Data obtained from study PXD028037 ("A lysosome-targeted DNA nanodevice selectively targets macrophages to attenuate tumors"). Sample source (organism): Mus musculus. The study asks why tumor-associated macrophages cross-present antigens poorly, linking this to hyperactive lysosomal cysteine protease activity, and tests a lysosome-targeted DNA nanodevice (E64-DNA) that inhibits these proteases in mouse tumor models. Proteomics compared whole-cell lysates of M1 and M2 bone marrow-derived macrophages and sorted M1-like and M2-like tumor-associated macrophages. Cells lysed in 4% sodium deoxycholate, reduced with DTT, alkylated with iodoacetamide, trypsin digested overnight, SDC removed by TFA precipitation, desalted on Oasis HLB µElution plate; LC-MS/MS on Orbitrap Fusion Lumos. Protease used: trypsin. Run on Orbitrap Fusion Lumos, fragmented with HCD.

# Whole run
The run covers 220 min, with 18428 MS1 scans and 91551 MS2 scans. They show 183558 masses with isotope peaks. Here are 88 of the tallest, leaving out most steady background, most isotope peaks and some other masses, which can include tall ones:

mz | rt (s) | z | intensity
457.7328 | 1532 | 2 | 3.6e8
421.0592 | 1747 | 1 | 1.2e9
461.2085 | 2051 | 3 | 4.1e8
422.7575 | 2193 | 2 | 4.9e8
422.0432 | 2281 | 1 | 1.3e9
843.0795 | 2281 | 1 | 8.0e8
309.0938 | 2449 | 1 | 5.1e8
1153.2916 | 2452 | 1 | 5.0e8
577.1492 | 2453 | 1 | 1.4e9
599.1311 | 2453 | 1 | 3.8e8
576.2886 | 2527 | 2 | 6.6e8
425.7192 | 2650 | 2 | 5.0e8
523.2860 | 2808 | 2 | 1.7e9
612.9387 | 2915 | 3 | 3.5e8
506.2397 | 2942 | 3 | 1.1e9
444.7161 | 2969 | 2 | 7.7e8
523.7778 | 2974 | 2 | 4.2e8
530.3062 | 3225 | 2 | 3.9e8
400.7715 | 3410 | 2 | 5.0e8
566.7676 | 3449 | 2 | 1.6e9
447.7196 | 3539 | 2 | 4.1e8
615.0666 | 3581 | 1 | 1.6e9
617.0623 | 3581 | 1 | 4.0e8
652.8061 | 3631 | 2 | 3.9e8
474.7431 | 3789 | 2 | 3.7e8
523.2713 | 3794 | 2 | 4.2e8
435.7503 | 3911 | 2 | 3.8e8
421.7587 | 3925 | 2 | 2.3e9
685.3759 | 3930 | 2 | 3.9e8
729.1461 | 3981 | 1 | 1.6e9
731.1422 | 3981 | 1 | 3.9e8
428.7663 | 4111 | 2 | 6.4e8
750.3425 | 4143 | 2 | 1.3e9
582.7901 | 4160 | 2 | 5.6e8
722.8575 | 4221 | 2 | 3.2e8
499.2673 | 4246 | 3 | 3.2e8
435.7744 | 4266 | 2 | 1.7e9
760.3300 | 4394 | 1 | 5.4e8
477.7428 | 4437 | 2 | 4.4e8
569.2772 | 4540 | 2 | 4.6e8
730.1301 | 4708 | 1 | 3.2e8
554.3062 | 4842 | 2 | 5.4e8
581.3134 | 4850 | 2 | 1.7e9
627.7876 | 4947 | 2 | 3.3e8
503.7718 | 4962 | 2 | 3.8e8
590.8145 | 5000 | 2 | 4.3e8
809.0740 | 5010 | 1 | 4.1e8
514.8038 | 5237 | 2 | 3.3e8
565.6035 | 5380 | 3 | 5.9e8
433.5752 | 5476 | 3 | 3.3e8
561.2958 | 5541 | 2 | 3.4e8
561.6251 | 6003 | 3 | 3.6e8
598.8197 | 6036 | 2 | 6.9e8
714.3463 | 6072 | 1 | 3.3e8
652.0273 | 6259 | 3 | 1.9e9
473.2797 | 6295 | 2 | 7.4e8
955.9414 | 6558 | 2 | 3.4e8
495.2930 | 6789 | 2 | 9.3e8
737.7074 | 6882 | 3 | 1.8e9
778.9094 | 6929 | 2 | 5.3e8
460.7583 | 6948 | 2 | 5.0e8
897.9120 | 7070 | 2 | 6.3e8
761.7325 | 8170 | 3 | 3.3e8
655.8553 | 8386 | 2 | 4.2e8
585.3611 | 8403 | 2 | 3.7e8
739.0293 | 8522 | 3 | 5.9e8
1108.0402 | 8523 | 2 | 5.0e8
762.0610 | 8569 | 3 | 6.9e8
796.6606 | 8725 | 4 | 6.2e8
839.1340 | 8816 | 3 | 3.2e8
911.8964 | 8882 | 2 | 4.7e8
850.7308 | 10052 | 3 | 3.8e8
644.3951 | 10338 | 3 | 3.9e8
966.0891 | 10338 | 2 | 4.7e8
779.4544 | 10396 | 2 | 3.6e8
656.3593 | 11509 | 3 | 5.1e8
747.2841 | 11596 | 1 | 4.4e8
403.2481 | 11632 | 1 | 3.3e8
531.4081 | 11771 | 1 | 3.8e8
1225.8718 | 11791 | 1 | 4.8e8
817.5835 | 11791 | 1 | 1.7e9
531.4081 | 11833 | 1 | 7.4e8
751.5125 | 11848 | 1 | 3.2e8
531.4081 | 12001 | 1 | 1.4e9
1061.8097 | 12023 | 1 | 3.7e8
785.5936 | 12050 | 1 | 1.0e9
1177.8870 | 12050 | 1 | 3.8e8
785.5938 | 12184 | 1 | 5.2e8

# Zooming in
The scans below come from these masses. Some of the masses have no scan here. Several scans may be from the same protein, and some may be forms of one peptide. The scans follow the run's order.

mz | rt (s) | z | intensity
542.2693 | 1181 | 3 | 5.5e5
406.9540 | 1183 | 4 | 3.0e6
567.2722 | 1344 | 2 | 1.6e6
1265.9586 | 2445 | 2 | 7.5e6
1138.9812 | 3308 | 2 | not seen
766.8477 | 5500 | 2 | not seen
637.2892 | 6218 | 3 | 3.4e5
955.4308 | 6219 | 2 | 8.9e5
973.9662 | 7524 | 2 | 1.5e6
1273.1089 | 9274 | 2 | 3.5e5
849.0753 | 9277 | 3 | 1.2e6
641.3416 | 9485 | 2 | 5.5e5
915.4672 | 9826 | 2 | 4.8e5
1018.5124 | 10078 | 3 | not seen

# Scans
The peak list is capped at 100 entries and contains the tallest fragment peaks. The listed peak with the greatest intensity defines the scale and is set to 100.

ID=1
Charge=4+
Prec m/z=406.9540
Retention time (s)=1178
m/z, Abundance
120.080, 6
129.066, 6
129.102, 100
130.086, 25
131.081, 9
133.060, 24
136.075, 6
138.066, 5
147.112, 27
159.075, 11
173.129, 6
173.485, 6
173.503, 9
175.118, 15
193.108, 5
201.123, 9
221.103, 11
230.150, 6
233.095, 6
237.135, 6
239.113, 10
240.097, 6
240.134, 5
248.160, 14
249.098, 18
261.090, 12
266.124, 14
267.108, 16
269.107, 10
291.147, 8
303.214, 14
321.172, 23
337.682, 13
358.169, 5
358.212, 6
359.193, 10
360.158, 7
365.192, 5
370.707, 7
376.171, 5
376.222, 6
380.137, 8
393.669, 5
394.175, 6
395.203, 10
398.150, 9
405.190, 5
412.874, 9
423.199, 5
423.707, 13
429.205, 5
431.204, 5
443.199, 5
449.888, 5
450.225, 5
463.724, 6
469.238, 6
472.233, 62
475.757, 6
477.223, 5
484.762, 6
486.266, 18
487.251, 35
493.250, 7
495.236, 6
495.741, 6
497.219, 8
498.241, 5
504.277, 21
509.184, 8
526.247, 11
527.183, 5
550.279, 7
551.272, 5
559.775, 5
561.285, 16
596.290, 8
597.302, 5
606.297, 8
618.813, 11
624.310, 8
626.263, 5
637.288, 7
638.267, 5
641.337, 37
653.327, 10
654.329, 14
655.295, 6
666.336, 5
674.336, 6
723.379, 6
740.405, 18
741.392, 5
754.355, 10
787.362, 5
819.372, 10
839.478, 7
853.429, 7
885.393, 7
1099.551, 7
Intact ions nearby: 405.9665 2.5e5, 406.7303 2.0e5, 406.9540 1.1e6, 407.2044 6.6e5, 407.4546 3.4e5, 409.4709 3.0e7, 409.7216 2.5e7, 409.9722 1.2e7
Putative peptide: MKEHMEVVHQQTK
Estimated confidence: 99%
Source protein: XIAP-associated factor 1 (Xaf1, Q5NBU8)
Peak labels:
147.112 y1
248.160 y2
376.222 y3
504.277 y4
641.337 y5
321.172 y5 2+
740.405 y6
370.707 y6 2+
839.478 y7
484.762 y8 2+
1099.551 y9
550.279 y9 2+
618.813 y10 2+
412.874 y10 3+
526.247 b4
393.669 b6 2+
885.393 b7
443.199 b7 2+
129.102 y1-H2O
130.086 y1-NH3
230.150 y2-H2O
358.212 y3-H2O
359.193 y3-NH3
486.266 y4-H2O
487.251 y4-NH3
624.310 y5-NH3
723.379 y6-NH3
475.757 y8-H2O 2+
674.336 y11-H2O 2+
358.169 internal QQT
360.158 internal MEV
365.192 internal VHQ
380.137 internal EHM-H2O
395.203 internal KEH
398.150 internal EHM
493.250 internal VHQQ
497.219 internal HMEV

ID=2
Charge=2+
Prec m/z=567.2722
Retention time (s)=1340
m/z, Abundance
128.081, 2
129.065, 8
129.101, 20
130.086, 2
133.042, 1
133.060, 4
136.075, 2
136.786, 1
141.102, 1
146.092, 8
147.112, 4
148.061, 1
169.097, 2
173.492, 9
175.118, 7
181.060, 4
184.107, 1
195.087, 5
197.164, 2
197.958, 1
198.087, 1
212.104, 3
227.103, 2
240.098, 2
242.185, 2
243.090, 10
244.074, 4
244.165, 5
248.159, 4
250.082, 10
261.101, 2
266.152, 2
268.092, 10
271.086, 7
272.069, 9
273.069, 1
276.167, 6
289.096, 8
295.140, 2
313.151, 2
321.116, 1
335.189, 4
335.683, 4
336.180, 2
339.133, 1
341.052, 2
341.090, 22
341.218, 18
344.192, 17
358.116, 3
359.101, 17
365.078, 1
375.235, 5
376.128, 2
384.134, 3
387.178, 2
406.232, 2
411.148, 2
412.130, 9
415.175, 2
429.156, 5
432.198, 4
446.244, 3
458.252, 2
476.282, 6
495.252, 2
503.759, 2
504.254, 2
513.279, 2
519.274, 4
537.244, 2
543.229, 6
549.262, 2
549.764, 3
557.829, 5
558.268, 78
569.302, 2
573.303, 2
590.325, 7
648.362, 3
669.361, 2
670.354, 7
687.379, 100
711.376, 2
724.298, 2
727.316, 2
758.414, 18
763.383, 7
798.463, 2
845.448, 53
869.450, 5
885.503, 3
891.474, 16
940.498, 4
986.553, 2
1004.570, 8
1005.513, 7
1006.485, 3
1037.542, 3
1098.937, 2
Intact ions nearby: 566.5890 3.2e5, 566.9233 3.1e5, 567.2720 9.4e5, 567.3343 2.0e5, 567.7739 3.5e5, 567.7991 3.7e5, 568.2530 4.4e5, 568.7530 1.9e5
Putative peptide: QC[Carbamidomethyl]SAPNTVTR
Estimated confidence: 99%
Source protein: XIAP-associated factor 1 (Xaf1, Q5NBU8)
Peak labels:
175.118 y1
276.167 y2
375.235 y3
476.282 y4
590.325 y5
687.379 y6
344.192 y6 2+
758.414 y7
845.448 y8
289.096 b2
376.128 b3
573.303 y5-NH3
669.361 y6-H2O
670.354 y6-NH3
335.189 y6-H2O 2+
335.683 y6-NH3 2+
271.086 b2-H2O
272.069 b2-NH3
358.116 b3-H2O
359.101 b3-NH3
429.156 b4-H2O
261.101 a2
558.268 parent-H2O 2+
141.102 internal AP-CO
169.097 internal AP
184.107 internal PN-CO
212.104 internal PN
295.140 internal PNT-H2O
313.151 internal PNT
133.042 imm(C(cam))

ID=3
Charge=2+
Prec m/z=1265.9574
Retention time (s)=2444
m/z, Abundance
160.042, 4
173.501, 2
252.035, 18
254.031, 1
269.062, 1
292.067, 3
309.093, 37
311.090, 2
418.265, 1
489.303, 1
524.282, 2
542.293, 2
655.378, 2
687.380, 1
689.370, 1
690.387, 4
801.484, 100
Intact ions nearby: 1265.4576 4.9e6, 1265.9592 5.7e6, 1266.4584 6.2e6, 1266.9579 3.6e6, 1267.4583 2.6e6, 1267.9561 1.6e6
Putative peptide: unknown

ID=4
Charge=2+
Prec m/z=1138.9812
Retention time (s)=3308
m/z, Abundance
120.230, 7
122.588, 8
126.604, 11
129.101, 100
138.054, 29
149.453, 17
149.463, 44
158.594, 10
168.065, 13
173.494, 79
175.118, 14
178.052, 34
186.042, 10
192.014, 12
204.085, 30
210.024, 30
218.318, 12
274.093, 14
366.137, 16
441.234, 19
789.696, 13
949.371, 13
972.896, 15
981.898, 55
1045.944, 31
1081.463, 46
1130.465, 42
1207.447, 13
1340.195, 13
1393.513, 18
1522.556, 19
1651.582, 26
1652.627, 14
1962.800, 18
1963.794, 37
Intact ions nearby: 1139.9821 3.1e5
Putative peptide: DAKPTLEEGEEEEEEEEER
Estimated confidence: 99%
Source protein: Ankyrin repeat domain-containing protein SOWAHC (Sowahc, Q8C0J6)
Peak labels:
175.118 y1
949.371 y7
1207.447 y9
1393.513 y11
1522.556 y12
1651.582 y13
1962.800 y16
981.898 y16 2+
1045.944 y17 2+
1081.463 y18 2+
972.896 y16-H2O 2+
1130.465 parent-NH3 2+
441.234 internal PTLE
1963.794 y16 isotope

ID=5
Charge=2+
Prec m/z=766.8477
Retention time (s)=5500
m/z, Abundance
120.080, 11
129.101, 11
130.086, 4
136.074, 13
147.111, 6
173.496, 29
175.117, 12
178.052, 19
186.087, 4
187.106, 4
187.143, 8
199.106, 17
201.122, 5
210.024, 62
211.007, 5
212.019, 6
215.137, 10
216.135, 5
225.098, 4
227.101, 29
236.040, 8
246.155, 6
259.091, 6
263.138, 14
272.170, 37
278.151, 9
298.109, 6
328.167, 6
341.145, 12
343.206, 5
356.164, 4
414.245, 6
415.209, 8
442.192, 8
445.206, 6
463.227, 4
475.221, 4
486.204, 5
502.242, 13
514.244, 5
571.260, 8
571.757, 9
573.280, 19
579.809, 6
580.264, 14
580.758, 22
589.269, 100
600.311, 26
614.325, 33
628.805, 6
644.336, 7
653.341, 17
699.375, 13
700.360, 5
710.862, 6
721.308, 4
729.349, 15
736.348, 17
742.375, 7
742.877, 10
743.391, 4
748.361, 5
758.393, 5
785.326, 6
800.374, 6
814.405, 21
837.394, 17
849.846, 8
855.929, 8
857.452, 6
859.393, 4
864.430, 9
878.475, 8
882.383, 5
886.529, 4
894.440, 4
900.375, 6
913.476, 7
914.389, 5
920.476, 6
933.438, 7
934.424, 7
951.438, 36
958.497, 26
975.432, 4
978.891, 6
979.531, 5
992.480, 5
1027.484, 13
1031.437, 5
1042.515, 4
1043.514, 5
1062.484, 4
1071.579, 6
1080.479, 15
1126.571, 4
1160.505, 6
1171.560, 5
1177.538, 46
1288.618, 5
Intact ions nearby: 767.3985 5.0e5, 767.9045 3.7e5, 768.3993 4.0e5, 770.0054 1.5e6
Putative peptide: [Gln->pyro-Glu]-QMIPENTYASHMK
Estimated confidence: 99%
Source protein: XIAP-associated factor 1 (Xaf1, Q5NBU8)
Peak labels:
147.111 y1
278.151 y2
415.209 y3
502.242 y4
573.280 y5
736.348 y6
837.394 y7
951.438 y8
1080.479 y9
1177.538 y10
589.269 y10 2+
356.164 b3
1031.437 b9
129.101 y1-H2O
130.086 y1-NH3
933.438 y8-H2O
934.424 y8-NH3
1062.484 y9-H2O
1160.505 y10-NH3
580.264 y10-H2O 2+
580.758 y10-NH3 2+
328.167 a3
341.145 internal PEN
442.192 internal PENT
136.074 imm(Y)
Likely co-fragmented peptide: KHPDADSLYVEEVDVGEAAPR/3 at m/z 766.37, with y1 175.117, y2 272.170, y3 343.206, y4 414.245, y6 600.311, y7 699.375, y8 814.405, y9 913.476, b9 1027.484, y10 1042.515, y11 1171.560

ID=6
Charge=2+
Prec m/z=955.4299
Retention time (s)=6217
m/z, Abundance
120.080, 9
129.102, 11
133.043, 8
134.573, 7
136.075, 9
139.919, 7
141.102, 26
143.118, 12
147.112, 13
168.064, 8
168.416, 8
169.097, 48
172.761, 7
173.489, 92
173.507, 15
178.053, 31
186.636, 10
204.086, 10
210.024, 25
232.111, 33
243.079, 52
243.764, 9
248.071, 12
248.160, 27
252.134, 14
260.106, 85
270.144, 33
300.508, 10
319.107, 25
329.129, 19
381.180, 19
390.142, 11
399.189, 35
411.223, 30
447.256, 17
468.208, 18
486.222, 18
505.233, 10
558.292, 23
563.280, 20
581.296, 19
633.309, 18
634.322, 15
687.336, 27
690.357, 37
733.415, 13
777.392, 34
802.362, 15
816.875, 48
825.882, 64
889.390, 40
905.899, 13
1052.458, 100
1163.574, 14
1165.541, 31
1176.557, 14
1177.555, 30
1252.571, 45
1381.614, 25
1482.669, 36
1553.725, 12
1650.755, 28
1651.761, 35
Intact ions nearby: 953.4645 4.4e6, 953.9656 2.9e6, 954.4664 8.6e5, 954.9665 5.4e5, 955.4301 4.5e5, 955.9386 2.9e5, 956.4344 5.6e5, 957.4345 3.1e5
Putative peptide: VC[Carbamidomethyl]PATESIYSDEFYTK
Estimated confidence: 99%
Source protein: Ubiquitin-like modifier-activating enzyme 6 (Uba6, Q8C7R4)
Peak labels:
147.112 y1
248.160 y2
411.223 y3
558.292 y4
687.336 y5
802.362 y6
889.390 y7
1052.458 y8
1165.541 y9
1252.571 y10
1381.614 y11
1482.669 y12
1650.755 y14
825.882 y14 2+
905.899 y15 2+
260.106 b2
129.102 y1-H2O
816.875 y14-H2O 2+
232.111 a2
141.102 internal PA-CO
169.097 internal PA
252.134 internal PAT-H2O
270.144 internal PAT
329.129 internal C[Carbamidomethyl]PA
399.189 internal PATE
486.222 internal PATES
120.080 imm(F)
133.043 imm(C(cam))
136.075 imm(Y)
1651.761 y14 isotope

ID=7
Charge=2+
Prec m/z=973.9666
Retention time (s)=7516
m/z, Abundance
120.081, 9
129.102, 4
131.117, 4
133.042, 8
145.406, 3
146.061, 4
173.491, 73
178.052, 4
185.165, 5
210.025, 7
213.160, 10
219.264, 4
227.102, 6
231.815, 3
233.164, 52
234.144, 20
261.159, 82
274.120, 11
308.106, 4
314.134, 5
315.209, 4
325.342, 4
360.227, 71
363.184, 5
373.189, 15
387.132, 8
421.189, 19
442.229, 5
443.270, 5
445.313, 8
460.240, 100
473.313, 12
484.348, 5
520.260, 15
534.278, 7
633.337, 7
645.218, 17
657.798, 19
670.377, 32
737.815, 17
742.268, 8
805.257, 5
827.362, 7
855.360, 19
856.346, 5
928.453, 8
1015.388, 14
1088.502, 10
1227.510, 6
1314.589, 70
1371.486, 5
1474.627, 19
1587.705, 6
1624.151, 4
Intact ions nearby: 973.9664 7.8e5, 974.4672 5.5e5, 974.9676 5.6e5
Putative peptide: FIVLC[Carbamidomethyl]PEC[Carbamidomethyl]EEPIPESK
Estimated confidence: 99%
Source protein: XIAP-associated factor 1 (Xaf1, Q5NBU8)
Peak labels:
234.144 y2
363.184 y3
460.240 y4
670.377 y6
928.453 y8
1088.502 y9
1314.589 y11
657.798 y11 2+
1474.627 y12
737.815 y12 2+
1587.705 y13
261.159 b2
360.227 b3
473.313 b4
633.337 b5
129.102 y1-H2O
442.229 y4-H2O
233.164 a2
185.165 internal IV-CO
213.160 internal IV
227.102 internal PE
274.120 internal LC[Carbamidomethyl]
314.134 internal PES
373.189 internal VLC[Carbamidomethyl]
387.132 internal C[Carbamidomethyl]PE
645.218 internal PEC[Carbamidomethyl]EE
742.268 internal PEC[Carbamidomethyl]EEP
120.081 imm(F)
133.042 imm(C(cam))

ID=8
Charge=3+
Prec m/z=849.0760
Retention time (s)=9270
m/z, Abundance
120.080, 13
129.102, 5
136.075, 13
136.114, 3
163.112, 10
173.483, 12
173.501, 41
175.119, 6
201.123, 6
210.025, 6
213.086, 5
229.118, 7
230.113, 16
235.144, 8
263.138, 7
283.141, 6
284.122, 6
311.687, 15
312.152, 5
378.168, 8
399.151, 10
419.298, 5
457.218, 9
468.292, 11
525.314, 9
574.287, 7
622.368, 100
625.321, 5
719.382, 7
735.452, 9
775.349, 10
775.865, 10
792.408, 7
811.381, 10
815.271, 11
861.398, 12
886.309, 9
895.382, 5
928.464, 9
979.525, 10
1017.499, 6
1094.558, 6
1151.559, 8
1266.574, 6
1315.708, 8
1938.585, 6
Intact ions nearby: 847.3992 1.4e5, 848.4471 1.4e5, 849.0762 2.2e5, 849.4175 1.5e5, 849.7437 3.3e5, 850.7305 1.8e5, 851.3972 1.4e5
Putative peptide: YVDLTVSFAPDADGDEDLPGPPVR
Estimated confidence: 99%
Source protein: Ubiquitin-like modifier-activating enzyme 6 (Uba6, Q8C7R4)
Peak labels:
175.119 y1
468.292 y4
525.314 y5
622.368 y6
311.687 y6 2+
735.452 y7
979.525 y9
1094.558 y10
1151.559 y11
1266.574 y12
775.349 y15 2+
263.138 b2
378.168 b3
574.287 b5-H2O
235.144 a2
201.123 internal TV
213.086 internal PD
229.118 internal DL
284.122 internal APD
399.151 internal PDAD
120.080 imm(F)
136.075 imm(Y)

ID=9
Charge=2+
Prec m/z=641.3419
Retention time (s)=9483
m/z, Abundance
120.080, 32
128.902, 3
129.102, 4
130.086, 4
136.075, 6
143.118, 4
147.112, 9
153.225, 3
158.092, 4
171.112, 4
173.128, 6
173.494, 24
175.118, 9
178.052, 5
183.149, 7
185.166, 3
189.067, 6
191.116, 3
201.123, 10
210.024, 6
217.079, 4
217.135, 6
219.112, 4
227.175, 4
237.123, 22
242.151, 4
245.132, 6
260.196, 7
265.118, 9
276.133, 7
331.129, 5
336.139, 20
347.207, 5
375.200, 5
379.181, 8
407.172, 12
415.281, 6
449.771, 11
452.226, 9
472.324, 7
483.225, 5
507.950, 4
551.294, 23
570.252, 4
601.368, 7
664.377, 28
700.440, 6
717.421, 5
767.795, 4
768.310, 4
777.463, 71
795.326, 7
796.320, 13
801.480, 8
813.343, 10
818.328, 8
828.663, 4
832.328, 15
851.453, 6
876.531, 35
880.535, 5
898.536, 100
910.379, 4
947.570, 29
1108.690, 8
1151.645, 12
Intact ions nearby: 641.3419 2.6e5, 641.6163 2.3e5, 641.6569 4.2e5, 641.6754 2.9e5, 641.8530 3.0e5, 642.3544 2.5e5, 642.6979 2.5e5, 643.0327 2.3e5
Putative peptide: not identified
Part of the spectrum fits: TYAFSENPLPTVEIAIR/3 at m/z 641.01, with y1 175.118, b2 265.118, y4 472.324, b4 483.225, b5 570.252, y5 601.368, y7 801.480, b7 813.343, y8 898.536

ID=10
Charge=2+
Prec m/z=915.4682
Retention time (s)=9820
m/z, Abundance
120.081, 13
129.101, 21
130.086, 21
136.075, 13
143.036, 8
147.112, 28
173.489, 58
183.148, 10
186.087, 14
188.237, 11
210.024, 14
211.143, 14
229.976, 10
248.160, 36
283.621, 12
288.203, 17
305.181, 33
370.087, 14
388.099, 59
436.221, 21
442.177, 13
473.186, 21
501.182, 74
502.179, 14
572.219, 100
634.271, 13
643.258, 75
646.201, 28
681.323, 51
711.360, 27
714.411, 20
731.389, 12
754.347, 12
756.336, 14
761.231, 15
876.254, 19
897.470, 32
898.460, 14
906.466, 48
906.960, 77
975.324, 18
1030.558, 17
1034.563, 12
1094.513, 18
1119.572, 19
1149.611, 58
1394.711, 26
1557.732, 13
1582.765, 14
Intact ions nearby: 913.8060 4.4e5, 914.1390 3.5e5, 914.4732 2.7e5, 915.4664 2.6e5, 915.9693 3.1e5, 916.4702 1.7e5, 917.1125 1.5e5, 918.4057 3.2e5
Putative peptide: C[Carbamidomethyl]LAN[Ammonia-loss]LRPLLDSGTMGTK
Estimated confidence: 70%
Source protein: Ubiquitin-like modifier-activating enzyme 6 (Uba6, Q8C7R4), if the peptide is right
Peak labels:
147.112 y1
248.160 y2
305.181 y3
436.221 y4
681.323 y7
1119.572 y11
442.177 b4
711.360 b6
1034.563 b9
1149.611 b10
1394.711 b13
1582.765 b15
129.101 y1-H2O
130.086 y1-NH3
906.466 parent-H2O 2+
906.960 parent-NH3 2+

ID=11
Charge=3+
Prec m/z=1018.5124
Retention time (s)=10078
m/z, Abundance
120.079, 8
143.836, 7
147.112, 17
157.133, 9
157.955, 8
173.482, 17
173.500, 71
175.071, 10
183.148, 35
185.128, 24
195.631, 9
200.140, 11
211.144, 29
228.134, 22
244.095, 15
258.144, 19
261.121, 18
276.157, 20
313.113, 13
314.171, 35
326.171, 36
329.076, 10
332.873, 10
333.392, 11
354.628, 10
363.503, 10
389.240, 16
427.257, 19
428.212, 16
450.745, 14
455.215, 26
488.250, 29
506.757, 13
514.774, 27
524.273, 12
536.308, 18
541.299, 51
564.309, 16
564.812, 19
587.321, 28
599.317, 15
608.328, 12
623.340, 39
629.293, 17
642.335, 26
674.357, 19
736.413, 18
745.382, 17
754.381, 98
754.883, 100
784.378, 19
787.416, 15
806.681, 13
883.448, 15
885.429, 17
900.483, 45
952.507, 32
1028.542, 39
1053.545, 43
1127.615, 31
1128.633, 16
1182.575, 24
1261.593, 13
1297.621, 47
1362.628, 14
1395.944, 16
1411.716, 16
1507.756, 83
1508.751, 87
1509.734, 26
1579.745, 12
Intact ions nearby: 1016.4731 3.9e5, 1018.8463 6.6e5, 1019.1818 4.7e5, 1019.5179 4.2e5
Putative peptide: IAELNPYVQVSSSSAPLDETTDLSFLEK
Estimated confidence: 99%
Source protein: Ubiquitin-like modifier-activating enzyme 6 (Uba6, Q8C7R4)
Peak labels:
147.112 y1
276.157 y2
389.240 y3
536.308 y4
623.340 y5
952.507 y8
1053.545 y9
1182.575 y10
1297.621 y11
1507.756 y13
754.381 y13 2+
185.128 b2
314.171 b3
427.257 b4
541.299 b5
900.483 b8
1028.542 b9
1127.615 b10
258.144 y2-H2O
745.382 y13-H2O 2+
524.273 b5-NH3
784.378 b7-NH3
883.448 b8-NH3
157.133 a2
175.071 internal SS
183.148 internal PL-CO
200.140 internal LN-CO
211.144 internal PL
228.134 internal LN
326.171 internal PLD
428.212 internal AELN
455.215 internal PLDE
488.250 internal LNPY
587.321 internal PYVQV
120.079 imm(F)
754.883 y13 2+ isotope
1508.751 y13 isotope

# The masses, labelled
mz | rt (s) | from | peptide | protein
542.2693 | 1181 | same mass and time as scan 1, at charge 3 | MKEHMEVVHQQTK | Xaf1
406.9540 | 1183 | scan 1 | MKEHMEVVHQQTK | Xaf1
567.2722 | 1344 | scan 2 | QC[Carbamidomethyl]SAPNTVTR | Xaf1
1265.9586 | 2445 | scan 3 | not assigned | -
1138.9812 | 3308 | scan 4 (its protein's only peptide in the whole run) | DAKPTLEEGEEEEEEEEER | Sowahc (rests on one peptide)
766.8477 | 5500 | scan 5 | [Gln->pyro-Glu]-QMIPENTYASHMK | Xaf1
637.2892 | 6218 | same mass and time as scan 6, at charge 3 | VC[Carbamidomethyl]PATESIYSDEFYTK | Uba6
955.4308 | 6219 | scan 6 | VC[Carbamidomethyl]PATESIYSDEFYTK | Uba6
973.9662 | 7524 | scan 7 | FIVLC[Carbamidomethyl]PEC[Carbamidomethyl]EEPIPESK | Xaf1
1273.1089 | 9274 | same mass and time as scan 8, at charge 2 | YVDLTVSFAPDADGDEDLPGPPVR | Uba6
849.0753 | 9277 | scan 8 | YVDLTVSFAPDADGDEDLPGPPVR | Uba6
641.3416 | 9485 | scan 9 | not assigned | -
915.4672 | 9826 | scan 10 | C[Carbamidomethyl]LAN[Ammonia-loss]LRPLLDSGTMGTK (uncertain) | Uba6, if the peptide is right
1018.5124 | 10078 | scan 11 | IAELNPYVQVSSSSAPLDETTDLSFLEK | Uba6

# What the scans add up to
- Scans 1, 2, 5 and 7: 4 peptides of XIAP-associated factor 1 (Xaf1, Q5NBU8). These scans cover residues 30-58 and 140-162 of its 273 residues.
- Scans 6, 8 and 11: 3 peptides of Ubiquitin-like modifier-activating enzyme 6 (Uba6, Q8C7R4). These scans cover residues 126-153, 545-560 and 1021-1044 of its 1053 residues. Scan 10 may belong here too.